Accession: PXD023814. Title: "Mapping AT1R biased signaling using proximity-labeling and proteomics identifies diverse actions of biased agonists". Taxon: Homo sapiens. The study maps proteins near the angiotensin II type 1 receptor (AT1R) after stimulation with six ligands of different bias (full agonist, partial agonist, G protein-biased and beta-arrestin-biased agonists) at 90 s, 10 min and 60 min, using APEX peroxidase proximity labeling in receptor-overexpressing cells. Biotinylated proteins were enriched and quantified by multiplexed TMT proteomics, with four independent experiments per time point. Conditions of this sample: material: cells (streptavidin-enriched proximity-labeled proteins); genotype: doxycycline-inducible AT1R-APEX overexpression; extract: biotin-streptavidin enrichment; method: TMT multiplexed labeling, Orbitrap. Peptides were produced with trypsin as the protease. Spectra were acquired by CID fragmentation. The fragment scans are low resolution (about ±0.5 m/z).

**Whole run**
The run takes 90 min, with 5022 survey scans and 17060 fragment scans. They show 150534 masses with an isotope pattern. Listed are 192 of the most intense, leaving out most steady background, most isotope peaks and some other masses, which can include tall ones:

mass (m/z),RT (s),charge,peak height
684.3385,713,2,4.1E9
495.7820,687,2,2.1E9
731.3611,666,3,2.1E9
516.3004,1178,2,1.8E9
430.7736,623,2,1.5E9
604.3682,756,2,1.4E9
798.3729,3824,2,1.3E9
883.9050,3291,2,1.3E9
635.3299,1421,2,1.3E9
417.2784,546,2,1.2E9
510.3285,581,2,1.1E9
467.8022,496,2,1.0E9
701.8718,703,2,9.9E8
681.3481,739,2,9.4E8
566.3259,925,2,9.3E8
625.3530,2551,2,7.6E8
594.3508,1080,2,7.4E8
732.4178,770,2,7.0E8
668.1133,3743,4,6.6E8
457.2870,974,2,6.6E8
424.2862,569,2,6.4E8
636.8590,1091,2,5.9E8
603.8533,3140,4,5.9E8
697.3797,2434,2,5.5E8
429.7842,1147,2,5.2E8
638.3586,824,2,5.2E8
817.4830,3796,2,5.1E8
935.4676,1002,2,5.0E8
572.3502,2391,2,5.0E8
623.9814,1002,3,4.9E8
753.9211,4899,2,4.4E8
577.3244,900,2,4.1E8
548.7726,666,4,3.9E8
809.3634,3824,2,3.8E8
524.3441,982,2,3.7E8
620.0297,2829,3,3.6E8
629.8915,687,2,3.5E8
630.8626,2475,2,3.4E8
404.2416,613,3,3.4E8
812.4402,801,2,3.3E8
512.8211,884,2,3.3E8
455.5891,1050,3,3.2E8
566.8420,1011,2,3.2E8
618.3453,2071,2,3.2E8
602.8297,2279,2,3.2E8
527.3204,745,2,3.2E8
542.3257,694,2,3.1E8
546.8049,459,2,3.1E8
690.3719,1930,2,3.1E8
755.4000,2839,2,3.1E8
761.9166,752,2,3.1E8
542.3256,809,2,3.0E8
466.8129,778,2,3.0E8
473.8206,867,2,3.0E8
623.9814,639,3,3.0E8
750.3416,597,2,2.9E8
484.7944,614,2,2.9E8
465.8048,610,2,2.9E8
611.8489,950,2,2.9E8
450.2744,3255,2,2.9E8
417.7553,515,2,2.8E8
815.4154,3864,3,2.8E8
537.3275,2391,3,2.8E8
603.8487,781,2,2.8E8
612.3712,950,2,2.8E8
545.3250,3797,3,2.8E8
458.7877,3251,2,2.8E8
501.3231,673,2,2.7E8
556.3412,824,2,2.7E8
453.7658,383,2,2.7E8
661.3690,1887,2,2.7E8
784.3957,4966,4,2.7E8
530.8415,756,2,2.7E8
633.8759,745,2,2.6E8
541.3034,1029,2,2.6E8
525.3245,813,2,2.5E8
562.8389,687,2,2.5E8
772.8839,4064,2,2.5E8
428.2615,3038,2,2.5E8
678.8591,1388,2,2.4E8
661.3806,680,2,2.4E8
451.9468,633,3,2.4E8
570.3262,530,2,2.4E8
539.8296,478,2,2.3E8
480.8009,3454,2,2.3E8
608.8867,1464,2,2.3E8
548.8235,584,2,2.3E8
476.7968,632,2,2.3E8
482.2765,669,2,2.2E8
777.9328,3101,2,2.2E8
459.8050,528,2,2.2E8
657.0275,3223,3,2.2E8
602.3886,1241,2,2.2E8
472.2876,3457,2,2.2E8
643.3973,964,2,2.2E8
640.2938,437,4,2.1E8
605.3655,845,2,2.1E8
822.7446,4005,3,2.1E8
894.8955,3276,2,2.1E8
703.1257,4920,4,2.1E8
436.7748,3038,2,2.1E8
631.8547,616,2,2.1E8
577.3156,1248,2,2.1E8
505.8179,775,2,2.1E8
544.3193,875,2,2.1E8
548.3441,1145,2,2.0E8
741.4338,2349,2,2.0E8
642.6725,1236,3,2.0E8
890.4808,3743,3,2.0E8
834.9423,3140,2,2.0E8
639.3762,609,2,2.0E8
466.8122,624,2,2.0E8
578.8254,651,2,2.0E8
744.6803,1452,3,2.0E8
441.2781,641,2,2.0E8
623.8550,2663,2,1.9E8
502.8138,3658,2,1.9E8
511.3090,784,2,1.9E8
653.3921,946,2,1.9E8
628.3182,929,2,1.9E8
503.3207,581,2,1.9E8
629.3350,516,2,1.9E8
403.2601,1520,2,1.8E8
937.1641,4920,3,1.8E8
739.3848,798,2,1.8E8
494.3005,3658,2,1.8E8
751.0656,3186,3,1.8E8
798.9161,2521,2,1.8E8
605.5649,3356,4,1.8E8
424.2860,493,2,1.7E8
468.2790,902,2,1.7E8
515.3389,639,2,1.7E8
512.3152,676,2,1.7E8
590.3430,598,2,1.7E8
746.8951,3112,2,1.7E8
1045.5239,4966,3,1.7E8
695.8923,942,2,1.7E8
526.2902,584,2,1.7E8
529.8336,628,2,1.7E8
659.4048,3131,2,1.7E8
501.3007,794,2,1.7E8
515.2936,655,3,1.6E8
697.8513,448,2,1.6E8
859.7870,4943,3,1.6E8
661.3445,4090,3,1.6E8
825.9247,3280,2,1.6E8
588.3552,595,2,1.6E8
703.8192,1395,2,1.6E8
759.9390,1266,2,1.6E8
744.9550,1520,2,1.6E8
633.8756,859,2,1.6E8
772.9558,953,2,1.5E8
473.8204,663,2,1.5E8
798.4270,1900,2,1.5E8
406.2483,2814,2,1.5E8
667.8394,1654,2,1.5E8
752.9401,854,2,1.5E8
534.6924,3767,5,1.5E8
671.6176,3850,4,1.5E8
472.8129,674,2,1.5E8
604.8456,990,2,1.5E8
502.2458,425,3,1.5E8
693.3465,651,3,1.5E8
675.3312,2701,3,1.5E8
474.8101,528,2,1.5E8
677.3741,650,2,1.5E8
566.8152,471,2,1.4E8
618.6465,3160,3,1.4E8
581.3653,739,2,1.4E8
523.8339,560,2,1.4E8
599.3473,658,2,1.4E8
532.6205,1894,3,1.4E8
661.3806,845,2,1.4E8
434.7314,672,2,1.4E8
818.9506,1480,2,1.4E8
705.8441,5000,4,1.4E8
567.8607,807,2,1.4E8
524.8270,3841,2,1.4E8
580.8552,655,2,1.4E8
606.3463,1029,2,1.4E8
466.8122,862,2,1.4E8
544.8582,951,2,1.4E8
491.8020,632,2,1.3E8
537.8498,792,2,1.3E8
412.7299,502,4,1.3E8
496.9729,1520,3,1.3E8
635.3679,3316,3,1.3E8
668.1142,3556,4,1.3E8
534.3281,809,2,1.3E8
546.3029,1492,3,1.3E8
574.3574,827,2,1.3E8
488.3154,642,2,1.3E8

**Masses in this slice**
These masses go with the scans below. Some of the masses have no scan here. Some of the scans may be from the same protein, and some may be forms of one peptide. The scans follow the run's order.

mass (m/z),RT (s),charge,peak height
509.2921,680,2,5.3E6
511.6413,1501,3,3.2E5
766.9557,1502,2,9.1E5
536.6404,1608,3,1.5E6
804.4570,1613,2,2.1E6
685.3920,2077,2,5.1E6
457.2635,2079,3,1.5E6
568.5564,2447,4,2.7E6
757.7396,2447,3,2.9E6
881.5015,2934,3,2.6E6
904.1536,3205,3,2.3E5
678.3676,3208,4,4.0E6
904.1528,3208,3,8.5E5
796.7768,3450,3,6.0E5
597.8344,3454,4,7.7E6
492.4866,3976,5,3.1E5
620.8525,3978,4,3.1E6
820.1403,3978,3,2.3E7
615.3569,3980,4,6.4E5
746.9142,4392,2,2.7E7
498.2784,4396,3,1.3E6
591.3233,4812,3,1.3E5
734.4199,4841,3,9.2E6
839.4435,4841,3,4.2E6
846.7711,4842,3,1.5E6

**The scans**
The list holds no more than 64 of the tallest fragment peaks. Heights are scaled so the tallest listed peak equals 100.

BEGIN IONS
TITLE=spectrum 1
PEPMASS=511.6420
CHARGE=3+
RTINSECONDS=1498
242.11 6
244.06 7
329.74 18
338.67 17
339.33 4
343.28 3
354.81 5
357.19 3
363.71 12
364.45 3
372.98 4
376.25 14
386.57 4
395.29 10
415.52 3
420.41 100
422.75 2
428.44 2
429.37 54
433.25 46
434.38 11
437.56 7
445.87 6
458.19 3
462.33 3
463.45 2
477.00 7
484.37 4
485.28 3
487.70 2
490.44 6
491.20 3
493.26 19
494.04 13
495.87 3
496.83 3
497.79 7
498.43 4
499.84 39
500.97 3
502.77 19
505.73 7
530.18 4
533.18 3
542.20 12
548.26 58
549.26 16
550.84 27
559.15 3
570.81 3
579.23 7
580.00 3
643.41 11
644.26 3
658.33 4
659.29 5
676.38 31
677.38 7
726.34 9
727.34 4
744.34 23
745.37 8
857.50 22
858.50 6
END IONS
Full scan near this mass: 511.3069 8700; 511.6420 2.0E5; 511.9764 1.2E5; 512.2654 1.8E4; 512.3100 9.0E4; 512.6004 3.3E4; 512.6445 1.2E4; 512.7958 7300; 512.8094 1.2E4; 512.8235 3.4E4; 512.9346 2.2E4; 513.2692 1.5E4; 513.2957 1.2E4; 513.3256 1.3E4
Matches:
  [TMT6plex]-VNVTTLQDGK[TMT6plex]	99%
Protein: DNA excision repair protein ERCC-6-like (ERCC6L, Q2NKX8)
Fragment annotation: 338.67 is y4++; 363.71 is b5-H2O++; 376.25 is y1+; 395.29 is y5++; 420.41 is b6-H2O++; 429.37 is b6++; 433.25 is y2+; 434.38 is y2+ M+1; 445.87 is y6++; 493.26 is b7++; 548.26 is y3+; 549.26 is y3+ M+1; 550.84 is b8++; 643.41 is b4+; 644.26 is b4+ M+1; 658.33 is y4-H2O+; 659.29 is y4-NH3+; 676.38 is y4+; 677.38 is y4+ M+1; 744.34 is b5+; 745.37 is b5+ M+1; 857.50 is b6+; 858.50 is b6+ M+1

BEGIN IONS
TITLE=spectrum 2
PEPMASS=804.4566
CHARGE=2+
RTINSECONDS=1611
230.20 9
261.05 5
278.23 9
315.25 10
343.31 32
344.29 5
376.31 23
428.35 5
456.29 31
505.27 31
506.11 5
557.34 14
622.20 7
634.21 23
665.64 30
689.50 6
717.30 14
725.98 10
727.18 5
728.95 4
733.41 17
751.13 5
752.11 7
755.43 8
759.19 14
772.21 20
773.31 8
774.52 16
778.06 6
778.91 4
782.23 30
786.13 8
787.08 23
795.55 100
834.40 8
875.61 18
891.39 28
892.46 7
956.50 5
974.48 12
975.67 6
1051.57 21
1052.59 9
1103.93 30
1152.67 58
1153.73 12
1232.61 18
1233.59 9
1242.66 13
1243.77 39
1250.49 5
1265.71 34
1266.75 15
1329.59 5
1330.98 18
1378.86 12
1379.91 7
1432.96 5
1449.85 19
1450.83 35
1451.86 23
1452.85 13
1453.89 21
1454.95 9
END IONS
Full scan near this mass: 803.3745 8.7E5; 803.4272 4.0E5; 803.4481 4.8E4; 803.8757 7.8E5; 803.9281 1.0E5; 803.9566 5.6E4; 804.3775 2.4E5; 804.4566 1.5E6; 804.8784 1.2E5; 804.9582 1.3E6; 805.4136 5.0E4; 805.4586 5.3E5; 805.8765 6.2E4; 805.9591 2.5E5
Matches:
  [TMT6plex]-LITC[Carbamidomethyl]GTVEEK[TMT6plex]	99%
Protein: DNA excision repair protein ERCC-6-like (ERCC6L, Q2NKX8)
Fragment annotation: 315.25 is a1+; 343.31 is b1+; 376.31 is y1+; 428.35 is a2+; 456.29 is b2+; 505.27 is y2+; 506.11 is y2+ M+1; 557.34 is b3+; 634.21 is y3+; 689.50 is a4+; 717.30 is b4+; 733.41 is y4+; 774.52 is b5+; 795.55 is precursor-H2O++; 834.40 is y5+; 875.61 is b6+; 891.39 is y6+; 892.46 is y6+ M+1; 956.50 is b7-H2O+; 974.48 is b7+; 975.67 is b7+ M+1; 1051.57 is y7+; 1052.59 is y7+ M+1; 1152.67 is y8+; 1153.73 is y8+ M+1; 1232.61 is b9+; 1233.59 is b9+ M+1; 1265.71 is y9+; 1266.75 is y9+ M+1

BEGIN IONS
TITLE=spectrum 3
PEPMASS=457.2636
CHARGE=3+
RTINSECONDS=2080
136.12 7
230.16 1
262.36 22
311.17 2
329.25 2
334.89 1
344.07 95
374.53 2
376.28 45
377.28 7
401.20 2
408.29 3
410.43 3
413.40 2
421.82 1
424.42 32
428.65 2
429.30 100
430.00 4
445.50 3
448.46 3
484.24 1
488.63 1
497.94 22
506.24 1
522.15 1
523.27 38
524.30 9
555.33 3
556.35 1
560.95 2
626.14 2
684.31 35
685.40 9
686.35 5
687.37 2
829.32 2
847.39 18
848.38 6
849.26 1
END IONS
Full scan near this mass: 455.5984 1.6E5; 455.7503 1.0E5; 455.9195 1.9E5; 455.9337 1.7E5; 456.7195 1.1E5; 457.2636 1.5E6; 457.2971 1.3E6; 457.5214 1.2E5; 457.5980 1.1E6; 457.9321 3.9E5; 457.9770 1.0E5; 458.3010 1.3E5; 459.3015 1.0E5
Matches:
  [TMT6plex]-VPEEYFK[TMT6plex]	99%
Protein: Cyclin-Y-like protein 1 (CCNYL1, Q8N7R7)
Fragment annotation: 136.12 is immonium Y; 262.36 is y2++; 344.07 is y3++; 376.28 is y1+; 377.28 is y1+ M+1; 424.42 is b5++; 497.94 is b6++; 523.27 is y2+; 524.30 is y2+ M+1; 555.33 is b3+; 556.35 is b3+ M+1; 684.31 is b4+; 685.40 is b4+ M+1; 847.39 is b5+; 848.38 is b5+ M+1

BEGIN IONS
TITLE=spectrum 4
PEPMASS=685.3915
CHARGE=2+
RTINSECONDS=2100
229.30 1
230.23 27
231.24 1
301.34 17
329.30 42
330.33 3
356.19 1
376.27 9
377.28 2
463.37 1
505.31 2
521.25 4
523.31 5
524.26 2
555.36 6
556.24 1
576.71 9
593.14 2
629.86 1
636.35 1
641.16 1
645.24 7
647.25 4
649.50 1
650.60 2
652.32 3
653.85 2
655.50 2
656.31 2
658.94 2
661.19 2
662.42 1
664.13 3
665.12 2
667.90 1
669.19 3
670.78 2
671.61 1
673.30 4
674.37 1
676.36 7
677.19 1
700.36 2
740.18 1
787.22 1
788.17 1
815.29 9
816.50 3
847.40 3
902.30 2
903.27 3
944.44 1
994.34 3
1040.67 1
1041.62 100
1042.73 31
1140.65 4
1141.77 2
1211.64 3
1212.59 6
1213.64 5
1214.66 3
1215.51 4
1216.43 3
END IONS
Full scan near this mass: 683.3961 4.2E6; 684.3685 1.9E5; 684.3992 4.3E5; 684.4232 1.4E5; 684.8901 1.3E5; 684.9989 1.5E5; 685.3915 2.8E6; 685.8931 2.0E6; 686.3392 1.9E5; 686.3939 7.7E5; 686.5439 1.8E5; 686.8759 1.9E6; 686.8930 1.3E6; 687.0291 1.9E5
The same neutral mass as scan 3, in a different charge state and at about the same time. Shared peaks include that scan's b3+, b5+, y1+ and y2+.
Matches:
  [TMT6plex]-VPEEYFK[TMT6plex]	90%
Protein: Cyclin-Y-like protein 1 (CCNYL1, Q8N7R7)
Fragment annotation: 301.34 is a1+; 329.30 is b1+; 376.27 is y1+; 377.28 is y1+ M+1; 521.25 is y6++; 523.31 is y2+; 524.26 is y2+ M+1; 555.36 is b3+; 556.24 is b3+ M+1; 656.31 is a4+; 676.36 is precursor-H2O++; 815.29 is y4+; 847.40 is b5+; 1041.62 is y6+; 1042.73 is y6+ M+1

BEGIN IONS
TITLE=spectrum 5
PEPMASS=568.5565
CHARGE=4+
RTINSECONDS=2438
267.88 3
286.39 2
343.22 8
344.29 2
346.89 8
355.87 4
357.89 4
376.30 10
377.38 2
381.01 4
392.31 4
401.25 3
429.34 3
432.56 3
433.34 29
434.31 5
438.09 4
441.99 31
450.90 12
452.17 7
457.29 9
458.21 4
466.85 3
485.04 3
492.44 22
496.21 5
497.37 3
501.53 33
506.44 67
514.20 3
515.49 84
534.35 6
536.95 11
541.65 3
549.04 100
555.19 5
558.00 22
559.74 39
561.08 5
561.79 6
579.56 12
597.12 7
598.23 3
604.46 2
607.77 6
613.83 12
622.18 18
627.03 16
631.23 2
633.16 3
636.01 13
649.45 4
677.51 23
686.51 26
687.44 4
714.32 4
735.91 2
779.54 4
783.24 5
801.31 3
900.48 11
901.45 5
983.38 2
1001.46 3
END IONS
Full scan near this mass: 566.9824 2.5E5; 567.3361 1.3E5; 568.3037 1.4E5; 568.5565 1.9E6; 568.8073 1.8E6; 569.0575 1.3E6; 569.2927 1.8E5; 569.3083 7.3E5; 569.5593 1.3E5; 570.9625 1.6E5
Matches:
  [TMT6plex]-NLPC[Carbamidomethyl]SVTLQPGPEDTGK[TMT6plex]	99%
Protein: Beta-arrestin-2 (ARRB2, P32121) (or a close relative)
Fragment annotation: 376.30 is y1+; 377.38 is y1+ M+1; 429.34 is a2+; 433.34 is y2+; 434.31 is y2+ M+1; 450.90 is b6++; 457.29 is b2+; 501.53 is b7++; 506.44 is y8-H2O++; 515.49 is y8++; 534.35 is y3+; 549.04 is b8-H2O++; 558.00 is b8++; 579.56 is y9++; 622.18 is b9++; 627.03 is y10-H2O++; 636.01 is y10++; 649.45 is y4+; 677.51 is y11-H2O++; 686.51 is y11++; 714.32 is b4+; 735.91 is y12++; 779.54 is y13++; 801.31 is b5+; 900.48 is b6+; 901.45 is b6+ M+1; 1001.46 is b7+

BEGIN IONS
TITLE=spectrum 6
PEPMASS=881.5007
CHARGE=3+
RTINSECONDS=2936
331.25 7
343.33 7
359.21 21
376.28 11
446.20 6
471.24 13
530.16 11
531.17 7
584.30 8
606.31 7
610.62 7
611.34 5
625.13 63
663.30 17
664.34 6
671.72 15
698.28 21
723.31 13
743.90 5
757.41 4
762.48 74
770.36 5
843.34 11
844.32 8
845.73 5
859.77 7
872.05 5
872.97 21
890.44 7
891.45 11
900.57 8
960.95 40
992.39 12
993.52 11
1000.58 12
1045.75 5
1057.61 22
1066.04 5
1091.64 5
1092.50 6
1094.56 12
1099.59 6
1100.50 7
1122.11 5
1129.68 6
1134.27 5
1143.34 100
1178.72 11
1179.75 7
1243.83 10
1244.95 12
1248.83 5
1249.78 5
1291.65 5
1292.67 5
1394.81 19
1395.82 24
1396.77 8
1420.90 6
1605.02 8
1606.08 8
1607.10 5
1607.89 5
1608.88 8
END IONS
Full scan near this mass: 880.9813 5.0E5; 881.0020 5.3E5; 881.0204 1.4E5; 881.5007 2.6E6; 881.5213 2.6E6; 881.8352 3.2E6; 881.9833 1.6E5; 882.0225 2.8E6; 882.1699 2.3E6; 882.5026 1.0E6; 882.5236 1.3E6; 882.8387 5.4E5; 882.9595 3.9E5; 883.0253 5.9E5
Matches:
  [TMT6plex]-EPPGLPAK[TMT6plex]PPASAQPTDELLR	99%
Protein: Uncharacterized protein C6orf132 (C6orf132, Q5T0Z8)
Fragment annotation: 331.25 is a1+; 359.21 is b1+; 530.16 is y4+; 625.13 is b8++; 698.28 is y13++; 723.31 is b5+; 757.41 is b11++; 762.48 is y20+++; 843.34 is y7+; 891.45 is b7+; 900.57 is b14++; 960.95 is y16++; 1045.75 is y18++; 1094.56 is y19++; 1129.68 is y10+; 1248.83 is b8+; 1249.78 is b8+ M+1; 1394.81 is y13+

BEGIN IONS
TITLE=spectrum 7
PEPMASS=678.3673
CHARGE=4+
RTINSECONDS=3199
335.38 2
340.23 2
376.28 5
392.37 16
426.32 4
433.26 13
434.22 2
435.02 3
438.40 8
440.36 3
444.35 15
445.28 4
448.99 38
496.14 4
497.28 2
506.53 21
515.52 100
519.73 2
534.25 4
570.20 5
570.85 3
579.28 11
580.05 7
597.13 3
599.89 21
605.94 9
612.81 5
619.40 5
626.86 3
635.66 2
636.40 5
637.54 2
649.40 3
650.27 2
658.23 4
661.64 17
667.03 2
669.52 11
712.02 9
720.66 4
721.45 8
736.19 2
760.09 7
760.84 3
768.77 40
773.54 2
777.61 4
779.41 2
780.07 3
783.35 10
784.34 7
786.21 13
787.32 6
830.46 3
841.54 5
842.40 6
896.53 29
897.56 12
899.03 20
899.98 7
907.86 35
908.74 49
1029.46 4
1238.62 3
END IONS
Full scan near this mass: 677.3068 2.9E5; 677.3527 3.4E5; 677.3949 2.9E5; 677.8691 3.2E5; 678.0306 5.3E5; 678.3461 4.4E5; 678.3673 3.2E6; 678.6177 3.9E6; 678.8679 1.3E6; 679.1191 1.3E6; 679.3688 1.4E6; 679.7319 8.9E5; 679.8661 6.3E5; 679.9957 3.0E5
Against scan 5, this peptide measures about 439.24 Da heavier. The peaks in common include scan 5's y1+, y2+, y3+, y4+, y8++, y9++, y12++ and y13++. Moved by the same mass, divided by the ion's charge: scan 5's b2+ to 896.53 (b6+ here), b8++ to 777.61 (b12++ here), b9++ to 841.54 (b13++ here).
Matches:
  [TMT6plex]-TIPQNLPC[Carbamidomethyl]SVTLQPGPEDTGK[TMT6plex]	99%
Protein: Beta-arrestin-2 (ARRB2, P32121)
Fragment annotation: 376.28 is y1+; 392.37 is b5++; 426.32 is b2-H2O+; 433.26 is y2+; 434.22 is y2+ M+1; 438.40 is y6++; 444.35 is b2+; 445.28 is b2+ M+1; 448.99 is b6++; 515.52 is y8++; 534.25 is y3+; 579.28 is y9++; 649.40 is y4+; 661.64 is b10-H2O++; 669.52 is b4+; 712.02 is b11-H2O++; 736.19 is y12++; 768.77 is b12-H2O++; 777.61 is b12++; 779.41 is y13++; 783.35 is b5+; 841.54 is b13++; 896.53 is b6+; 897.56 is b6+ M+1; 899.03 is y15-H2O++; 907.86 is y15++; 1029.46 is y8+

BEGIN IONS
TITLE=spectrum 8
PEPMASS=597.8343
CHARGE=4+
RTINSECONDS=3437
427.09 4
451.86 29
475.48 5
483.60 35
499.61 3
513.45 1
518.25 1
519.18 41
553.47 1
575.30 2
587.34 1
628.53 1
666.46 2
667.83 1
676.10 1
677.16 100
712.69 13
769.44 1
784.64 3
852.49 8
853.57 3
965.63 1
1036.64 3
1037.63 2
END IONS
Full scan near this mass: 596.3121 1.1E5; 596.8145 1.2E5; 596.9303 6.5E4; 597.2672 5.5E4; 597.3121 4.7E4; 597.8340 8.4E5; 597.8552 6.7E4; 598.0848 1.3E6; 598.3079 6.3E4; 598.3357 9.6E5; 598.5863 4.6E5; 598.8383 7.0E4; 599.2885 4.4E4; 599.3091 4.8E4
Matches:
  [TMT6plex]-PLLIGELAPEEPSQDHGK[TMT6plex]	90%
Protein: Acyl-CoA 6-desaturase (FADS2, O95864)
Fragment annotation: 451.86 is y10+++; 475.48 is y11+++; 483.60 is b7++; 666.46 is b4+; 677.16 is y10++; 712.69 is y11++; 852.49 is b6+; 853.57 is b6+ M+1; 965.63 is b7+; 1036.64 is b8+; 1037.63 is b8+ M+1

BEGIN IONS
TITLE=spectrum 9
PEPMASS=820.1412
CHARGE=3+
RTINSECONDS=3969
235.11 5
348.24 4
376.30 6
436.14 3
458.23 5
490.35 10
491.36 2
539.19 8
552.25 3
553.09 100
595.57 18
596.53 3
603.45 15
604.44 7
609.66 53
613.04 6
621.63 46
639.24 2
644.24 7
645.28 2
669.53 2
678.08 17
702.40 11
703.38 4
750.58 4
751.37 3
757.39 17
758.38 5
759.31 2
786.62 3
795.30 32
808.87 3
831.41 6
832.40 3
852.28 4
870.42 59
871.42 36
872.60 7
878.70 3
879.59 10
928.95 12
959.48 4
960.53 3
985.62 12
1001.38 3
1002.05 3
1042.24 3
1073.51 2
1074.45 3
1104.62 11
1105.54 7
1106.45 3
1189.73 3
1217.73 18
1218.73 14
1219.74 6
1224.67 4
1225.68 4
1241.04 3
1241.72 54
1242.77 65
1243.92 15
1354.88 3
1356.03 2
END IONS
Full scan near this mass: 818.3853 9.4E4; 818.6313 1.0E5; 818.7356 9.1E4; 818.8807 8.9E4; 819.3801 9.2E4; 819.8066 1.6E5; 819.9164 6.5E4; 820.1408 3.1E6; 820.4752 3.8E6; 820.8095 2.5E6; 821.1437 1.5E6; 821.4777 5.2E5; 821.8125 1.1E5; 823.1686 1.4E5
Matches:
  [TMT6plex]-LDGEIIPHIPANQEVLNK[TMT6plex]	99%
Protein: Adenylosuccinate synthetase isozyme 2 (ADSS2, P30520)
Fragment annotation: 376.30 is y1+; 458.23 is b2+; 490.35 is y2+; 491.36 is y2+ M+1; 553.09 is b8++; 603.45 is y3+; 604.44 is y3+ M+1; 609.66 is b9++; 621.63 is y9++; 644.24 is b4+; 645.28 is b4+ M+1; 678.08 is y10++; 702.40 is y4+; 703.38 is y4+ M+1; 750.58 is b12++; 757.39 is b5+; 758.38 is b5+ M+1; 795.30 is y12++; 831.41 is y5+; 832.40 is y5+ M+1; 870.42 is b6+; 871.42 is b6+ M+1; 928.95 is b15++; 959.48 is y6+; 1042.24 is b17++; 1073.51 is y7+; 1104.62 is b8+; 1105.54 is b8+ M+1; 1217.73 is b9+; 1218.73 is b9+ M+1; 1224.67 is y9-NH3+; 1225.68 is y9-NH3+ M+1; 1241.72 is y9+; 1354.88 is y10+; 1356.03 is y10+ M+1

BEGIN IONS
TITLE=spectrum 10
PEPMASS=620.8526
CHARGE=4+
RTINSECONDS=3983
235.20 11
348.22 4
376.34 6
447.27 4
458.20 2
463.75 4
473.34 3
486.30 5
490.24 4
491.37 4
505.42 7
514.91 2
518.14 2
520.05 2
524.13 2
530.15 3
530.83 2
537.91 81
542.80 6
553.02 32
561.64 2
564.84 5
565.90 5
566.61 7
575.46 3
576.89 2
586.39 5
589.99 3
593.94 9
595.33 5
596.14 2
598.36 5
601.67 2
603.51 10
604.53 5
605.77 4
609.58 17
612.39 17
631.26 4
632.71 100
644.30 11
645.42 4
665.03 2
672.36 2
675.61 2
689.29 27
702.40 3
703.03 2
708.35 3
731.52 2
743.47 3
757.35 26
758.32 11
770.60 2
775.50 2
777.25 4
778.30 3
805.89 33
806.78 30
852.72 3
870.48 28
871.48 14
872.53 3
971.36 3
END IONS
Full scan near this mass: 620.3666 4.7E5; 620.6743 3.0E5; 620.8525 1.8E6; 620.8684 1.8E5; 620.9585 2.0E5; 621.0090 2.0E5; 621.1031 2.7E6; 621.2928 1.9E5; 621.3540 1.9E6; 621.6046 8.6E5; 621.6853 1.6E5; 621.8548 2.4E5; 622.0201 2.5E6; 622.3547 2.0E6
Compared with scan 9, the neutral mass is about 21.98 Da heavier. The peaks in common include scan 9's b4+, b6+, b8++, b9++, y1+, y2+, y3+ and y4+. Moved by the same mass, divided by the ion's charge: scan 9's y9++ to 632.71, y10++ to 689.29, y12++ to 805.89.
Matches:
  [TMT6plex]-LDGEIIPHIPANQEVLNK[TMT6plex] and a sodium ion in place of a proton (+21.982 Da), position not fixed by the fragments	90%
Protein: Adenylosuccinate synthetase isozyme 2 (ADSS2, P30520)
Fragment annotation: 376.34 is y1+; 458.20 is b2+; 490.24 is y2+; 537.91 is y12+++; 553.02 is b8++; 586.39 is y3-NH3+; 603.51 is y3+; 604.53 is y3+ M+1; 609.58 is b9++; 632.71 is y9++; 644.30 is b4+; 645.42 is b4+ M+1; 689.29 is y10++; 702.40 is y4+; 757.35 is b5+ or y11++; 805.89 is y12++; 870.48 is b6+; 871.48 is b6+ M+1

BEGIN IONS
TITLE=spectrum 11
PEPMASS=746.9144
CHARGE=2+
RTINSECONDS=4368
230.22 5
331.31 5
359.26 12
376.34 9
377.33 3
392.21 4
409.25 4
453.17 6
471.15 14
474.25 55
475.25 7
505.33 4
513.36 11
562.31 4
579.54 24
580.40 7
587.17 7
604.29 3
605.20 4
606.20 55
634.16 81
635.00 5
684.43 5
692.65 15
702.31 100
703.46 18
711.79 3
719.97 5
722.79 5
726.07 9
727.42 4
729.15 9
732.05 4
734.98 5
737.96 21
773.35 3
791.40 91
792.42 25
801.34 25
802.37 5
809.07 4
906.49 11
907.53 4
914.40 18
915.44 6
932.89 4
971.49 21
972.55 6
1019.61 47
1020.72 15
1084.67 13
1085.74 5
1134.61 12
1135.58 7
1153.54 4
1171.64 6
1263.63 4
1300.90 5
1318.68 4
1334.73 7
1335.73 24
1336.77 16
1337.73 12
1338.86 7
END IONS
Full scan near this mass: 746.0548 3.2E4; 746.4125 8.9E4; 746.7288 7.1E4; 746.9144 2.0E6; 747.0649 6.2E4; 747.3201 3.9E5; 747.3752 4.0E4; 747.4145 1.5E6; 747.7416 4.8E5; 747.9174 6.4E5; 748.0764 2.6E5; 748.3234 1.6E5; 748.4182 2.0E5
Matches:
  [TMT6plex]-EDLDVLGLSFR	99%
Protein: Beta-arrestin-2 (ARRB2, P32121)
Fragment annotation: 331.31 is a1+; 359.26 is b1+; 392.21 is y3-NH3+; 409.25 is y3+; 474.25 is b2+; 475.25 is b2+ M+1; 505.33 is y4-NH3+; 562.31 is y5-NH3+; 684.43 is b4-H2O+; 702.31 is b4+; 703.46 is b4+ M+1; 737.96 is precursor-H2O++; 791.40 is y7+; 792.42 is y7+ M+1; 801.34 is b5+; 802.37 is b5+ M+1; 906.49 is y8+; 907.53 is y8+ M+1; 914.40 is b6+; 915.44 is b6+ M+1; 971.49 is b7+; 972.55 is b7+ M+1; 1019.61 is y9+; 1020.72 is y9+ M+1; 1084.67 is b8+; 1085.74 is b8+ M+1; 1134.61 is y10+; 1135.58 is y10+ M+1; 1153.54 is b9-H2O+; 1171.64 is b9+; 1318.68 is b10+

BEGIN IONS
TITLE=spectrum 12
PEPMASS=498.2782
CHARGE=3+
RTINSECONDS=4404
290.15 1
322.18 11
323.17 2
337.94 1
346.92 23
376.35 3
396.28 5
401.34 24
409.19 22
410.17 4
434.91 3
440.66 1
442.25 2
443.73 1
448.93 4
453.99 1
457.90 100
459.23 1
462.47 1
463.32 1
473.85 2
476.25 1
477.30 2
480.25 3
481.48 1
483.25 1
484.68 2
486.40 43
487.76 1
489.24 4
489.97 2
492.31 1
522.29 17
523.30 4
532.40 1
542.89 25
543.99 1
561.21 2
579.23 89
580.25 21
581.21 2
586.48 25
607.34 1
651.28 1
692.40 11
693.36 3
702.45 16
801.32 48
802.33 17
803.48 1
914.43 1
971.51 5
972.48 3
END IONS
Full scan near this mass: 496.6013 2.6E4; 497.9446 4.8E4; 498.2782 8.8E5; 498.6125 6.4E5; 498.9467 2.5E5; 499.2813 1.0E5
Same neutral mass as scan 11, in a different charge state. The peaks in common include scan 11's b4+, b5+, b7+ and y3+.
Matches:
  [TMT6plex]-EDLDVLGLSFR	99%
Protein: Beta-arrestin-2 (ARRB2, P32121)
Fragment annotation: 322.18 is y2+; 346.92 is y6++; 396.28 is y7++; 401.34 is b5++; 409.19 is y3+; 410.17 is y3+ M+1; 448.93 is b6-H2O++; 457.90 is b6++; 486.40 is b7++; 522.29 is y4+; 523.30 is y4+ M+1; 542.89 is b8++; 561.21 is y5-H2O+; 579.23 is y5+; 580.25 is y5+ M+1; 586.48 is b9++; 692.40 is y6+; 693.36 is y6+ M+1; 702.45 is b4+; 801.32 is b5+; 802.33 is b5+ M+1; 971.51 is b7+; 972.48 is b7+ M+1

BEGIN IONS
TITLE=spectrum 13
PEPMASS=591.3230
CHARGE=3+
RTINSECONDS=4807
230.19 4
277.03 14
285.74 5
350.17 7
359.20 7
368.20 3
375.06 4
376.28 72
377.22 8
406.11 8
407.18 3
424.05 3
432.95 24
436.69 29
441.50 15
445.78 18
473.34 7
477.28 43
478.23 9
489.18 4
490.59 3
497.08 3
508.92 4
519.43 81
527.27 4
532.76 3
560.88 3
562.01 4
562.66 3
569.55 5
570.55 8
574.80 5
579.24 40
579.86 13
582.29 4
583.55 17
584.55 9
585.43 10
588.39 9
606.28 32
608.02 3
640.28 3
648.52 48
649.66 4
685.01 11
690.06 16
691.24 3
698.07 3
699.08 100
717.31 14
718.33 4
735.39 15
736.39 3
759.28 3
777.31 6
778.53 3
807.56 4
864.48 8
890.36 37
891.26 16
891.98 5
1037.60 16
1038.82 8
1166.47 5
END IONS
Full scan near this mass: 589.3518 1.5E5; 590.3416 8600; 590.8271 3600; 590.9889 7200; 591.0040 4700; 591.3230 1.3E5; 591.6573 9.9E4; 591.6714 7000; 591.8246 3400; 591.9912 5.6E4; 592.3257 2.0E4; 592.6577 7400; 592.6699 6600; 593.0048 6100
Matches:
  [TMT6plex]-ESLMSLFEETK[TMT6plex]	99%
Protein: Telomerase-binding protein EST1A (SMG6, Q86US8)
Fragment annotation: 368.20 is y4++; 376.28 is y1+; 377.22 is y1+ M+1; 432.95 is y5-H2O++; 436.69 is b6-H2O++; 441.50 is y5++; 445.78 is b6++; 477.28 is y2+; 478.23 is y2+ M+1; 519.43 is b7++; 583.55 is b8++; 585.43 is precursor-H2O+++; 588.39 is y3-H2O+; 606.28 is y3+; 648.52 is b9++; 690.06 is b10-H2O++ or b4+; 699.08 is b10++; 717.31 is y4-H2O+; 735.39 is y4+; 736.39 is y4+ M+1; 777.31 is b5+; 890.36 is b6+; 891.26 is b6+ M+1; 1037.60 is b7+; 1166.47 is b8+

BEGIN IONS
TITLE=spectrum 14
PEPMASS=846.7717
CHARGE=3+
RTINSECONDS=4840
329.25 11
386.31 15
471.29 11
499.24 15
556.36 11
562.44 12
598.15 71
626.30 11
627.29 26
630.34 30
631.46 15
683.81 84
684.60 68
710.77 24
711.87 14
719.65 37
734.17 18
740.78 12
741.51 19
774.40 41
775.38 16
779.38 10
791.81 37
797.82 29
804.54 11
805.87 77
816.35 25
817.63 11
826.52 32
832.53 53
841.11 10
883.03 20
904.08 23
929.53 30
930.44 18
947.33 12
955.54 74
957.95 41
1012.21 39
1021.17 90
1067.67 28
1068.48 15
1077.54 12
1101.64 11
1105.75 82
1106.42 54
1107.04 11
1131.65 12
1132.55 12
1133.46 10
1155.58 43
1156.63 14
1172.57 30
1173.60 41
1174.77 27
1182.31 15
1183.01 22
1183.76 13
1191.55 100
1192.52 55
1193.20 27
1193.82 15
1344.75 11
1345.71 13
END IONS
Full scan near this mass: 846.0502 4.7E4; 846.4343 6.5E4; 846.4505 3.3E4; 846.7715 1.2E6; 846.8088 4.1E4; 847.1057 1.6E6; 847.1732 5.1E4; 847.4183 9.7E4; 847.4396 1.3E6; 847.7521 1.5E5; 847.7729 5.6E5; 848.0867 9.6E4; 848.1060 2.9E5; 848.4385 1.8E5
Matches: no confident match

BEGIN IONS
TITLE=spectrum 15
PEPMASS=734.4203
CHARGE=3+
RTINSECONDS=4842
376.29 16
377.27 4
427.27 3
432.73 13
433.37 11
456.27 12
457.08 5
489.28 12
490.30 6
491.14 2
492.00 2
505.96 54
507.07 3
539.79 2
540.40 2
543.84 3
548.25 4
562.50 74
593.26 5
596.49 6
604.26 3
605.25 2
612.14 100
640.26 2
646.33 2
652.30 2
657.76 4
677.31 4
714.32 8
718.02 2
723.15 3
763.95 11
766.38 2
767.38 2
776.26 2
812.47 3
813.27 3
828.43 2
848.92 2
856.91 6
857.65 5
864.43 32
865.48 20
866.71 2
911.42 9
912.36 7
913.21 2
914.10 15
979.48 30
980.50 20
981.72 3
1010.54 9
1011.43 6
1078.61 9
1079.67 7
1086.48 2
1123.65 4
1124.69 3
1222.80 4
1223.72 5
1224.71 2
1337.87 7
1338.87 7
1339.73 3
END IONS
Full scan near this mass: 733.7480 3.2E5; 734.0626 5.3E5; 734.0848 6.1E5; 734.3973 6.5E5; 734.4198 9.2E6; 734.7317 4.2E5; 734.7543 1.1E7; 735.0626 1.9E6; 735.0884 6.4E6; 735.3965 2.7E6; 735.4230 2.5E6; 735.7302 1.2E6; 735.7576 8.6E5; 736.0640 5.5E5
Matches:
  [TMT6plex]-VDPVDGVVLVDPDYLK[TMT6plex]	99%
Protein: Beta-arrestin-2 (ARRB2, P32121)
Fragment annotation: 376.29 is y1+; 377.27 is y1+ M+1; 432.73 is y5++; 456.27 is b7++; 489.28 is y2+; 505.96 is b8++; 539.79 is y7++; 562.50 is b9++; 596.49 is y8++; 612.14 is b10++; 640.26 is b4+; 652.30 is y3+; 766.38 is b13-H2O++; 812.47 is b6+; 856.91 is b14++; 864.43 is y5+; 865.48 is y5+ M+1; 911.42 is b7+; 979.48 is y6+; 980.50 is y6+ M+1; 1010.54 is b8+; 1011.43 is b8+ M+1; 1078.61 is y7+; 1079.67 is y7+ M+1; 1123.65 is b9+; 1124.69 is b9+ M+1; 1222.80 is b10+

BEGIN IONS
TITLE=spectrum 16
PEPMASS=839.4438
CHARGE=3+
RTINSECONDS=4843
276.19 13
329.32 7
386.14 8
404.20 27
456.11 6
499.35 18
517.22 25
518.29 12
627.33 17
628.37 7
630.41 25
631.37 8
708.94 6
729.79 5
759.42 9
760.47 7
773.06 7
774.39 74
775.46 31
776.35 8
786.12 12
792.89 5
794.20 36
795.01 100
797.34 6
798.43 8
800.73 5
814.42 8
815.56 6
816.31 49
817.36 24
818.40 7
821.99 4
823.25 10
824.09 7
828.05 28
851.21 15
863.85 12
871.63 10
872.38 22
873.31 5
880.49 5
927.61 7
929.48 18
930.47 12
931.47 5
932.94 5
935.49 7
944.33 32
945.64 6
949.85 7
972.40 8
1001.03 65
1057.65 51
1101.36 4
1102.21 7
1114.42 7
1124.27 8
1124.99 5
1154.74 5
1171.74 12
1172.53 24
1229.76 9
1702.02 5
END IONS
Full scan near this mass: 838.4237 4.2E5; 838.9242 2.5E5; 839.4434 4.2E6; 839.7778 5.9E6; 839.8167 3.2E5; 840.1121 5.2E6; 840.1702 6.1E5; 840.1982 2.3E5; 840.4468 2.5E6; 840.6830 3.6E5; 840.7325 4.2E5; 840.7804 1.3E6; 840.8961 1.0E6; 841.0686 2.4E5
Matches:
  [TMT6plex]-VGIGAFPTEQDNEIGELLQTR	99%
Protein: Adenylosuccinate synthetase isozyme 2 (ADSS2, P30520)
Fragment annotation: 276.19 is y2+; 329.32 is b1+; 404.20 is y3+; 499.35 is b3+; 517.22 is y4+; 627.33 is b5+; 628.37 is b5+ M+1; 630.41 is y5+; 631.37 is y5+ M+1; 729.79 is b12++; 759.42 is y6+; 773.06 is y13++; 774.39 is b6+; 775.46 is b6+ M+1; 794.20 is b13++; 798.43 is y7-H2O+; 814.42 is y14-H2O++; 816.31 is y7+; 817.36 is y7+ M+1; 823.25 is y14++; 851.21 is b14++; 872.38 is y15++; 929.48 is y8+; 930.47 is y8+ M+1; 944.33 is b16++; 945.64 is y16++; 1171.74 is b20++; 1172.53 is y10+; 1229.76 is b10+

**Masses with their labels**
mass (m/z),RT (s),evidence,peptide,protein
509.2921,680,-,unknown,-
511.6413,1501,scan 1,[TMT6plex]-VNVTTLQDGK[TMT6plex],ERCC6L
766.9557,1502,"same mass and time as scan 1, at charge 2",[TMT6plex]-VNVTTLQDGK[TMT6plex],ERCC6L
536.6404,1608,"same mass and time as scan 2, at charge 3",[TMT6plex]-LITC[Carbamidomethyl]GTVEEK[TMT6plex],ERCC6L
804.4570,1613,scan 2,[TMT6plex]-LITC[Carbamidomethyl]GTVEEK[TMT6plex],ERCC6L
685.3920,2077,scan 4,[TMT6plex]-VPEEYFK[TMT6plex],CCNYL1
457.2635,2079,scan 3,[TMT6plex]-VPEEYFK[TMT6plex],CCNYL1
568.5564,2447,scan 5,[TMT6plex]-NLPC[Carbamidomethyl]SVTLQPGPEDTGK[TMT6plex],ARRB2 (or a close relative)
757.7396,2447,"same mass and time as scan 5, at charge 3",[TMT6plex]-NLPC[Carbamidomethyl]SVTLQPGPEDTGK[TMT6plex],ARRB2 (or a close relative)
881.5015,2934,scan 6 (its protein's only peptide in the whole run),[TMT6plex]-EPPGLPAK[TMT6plex]PPASAQPTDELLR,C6orf132 (rests on one peptide)
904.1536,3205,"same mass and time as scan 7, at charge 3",[TMT6plex]-TIPQNLPC[Carbamidomethyl]SVTLQPGPEDTGK[TMT6plex],ARRB2
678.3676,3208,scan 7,[TMT6plex]-TIPQNLPC[Carbamidomethyl]SVTLQPGPEDTGK[TMT6plex],ARRB2
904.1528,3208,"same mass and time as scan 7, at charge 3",[TMT6plex]-TIPQNLPC[Carbamidomethyl]SVTLQPGPEDTGK[TMT6plex],ARRB2
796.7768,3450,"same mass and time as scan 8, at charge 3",[TMT6plex]-PLLIGELAPEEPSQDHGK[TMT6plex],FADS2
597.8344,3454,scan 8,[TMT6plex]-PLLIGELAPEEPSQDHGK[TMT6plex],FADS2
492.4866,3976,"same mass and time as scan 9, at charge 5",[TMT6plex]-LDGEIIPHIPANQEVLNK[TMT6plex],ADSS2
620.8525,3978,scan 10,"[TMT6plex]-LDGEIIPHIPANQEVLNK[TMT6plex] and a sodium ion in place of a proton (+21.982 Da), position not fixed by the fragments",ADSS2
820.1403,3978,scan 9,[TMT6plex]-LDGEIIPHIPANQEVLNK[TMT6plex],ADSS2
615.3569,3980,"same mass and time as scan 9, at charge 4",[TMT6plex]-LDGEIIPHIPANQEVLNK[TMT6plex],ADSS2
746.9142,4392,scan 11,[TMT6plex]-EDLDVLGLSFR,ARRB2
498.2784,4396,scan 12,[TMT6plex]-EDLDVLGLSFR,ARRB2
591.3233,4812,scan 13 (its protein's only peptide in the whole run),[TMT6plex]-ESLMSLFEETK[TMT6plex],SMG6 (rests on one peptide)
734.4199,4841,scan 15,[TMT6plex]-VDPVDGVVLVDPDYLK[TMT6plex],ARRB2
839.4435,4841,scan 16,[TMT6plex]-VGIGAFPTEQDNEIGELLQTR,ADSS2
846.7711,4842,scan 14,unknown,-

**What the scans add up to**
- Scans 1 and 2: 2 peptides of DNA excision repair protein ERCC-6-like (ERCC6L, Q2NKX8). These scans cover residues 584-593 and 794-803 of its 1250 residues.
- Scans 5, 7, 11, 12 and 15: 4 peptides of Beta-arrestin-2 (ARRB2, P32121). These scans cover residues 35-50, 67-77 and 119-139 of its 409 residues. 1 of the peptides could also come from a close relative.
- Scans 9, 10 and 16: 2 peptides of Adenylosuccinate synthetase isozyme 2 (ADSS2, P30520). These scans cover residues 304-324 and 380-397 of its 456 residues.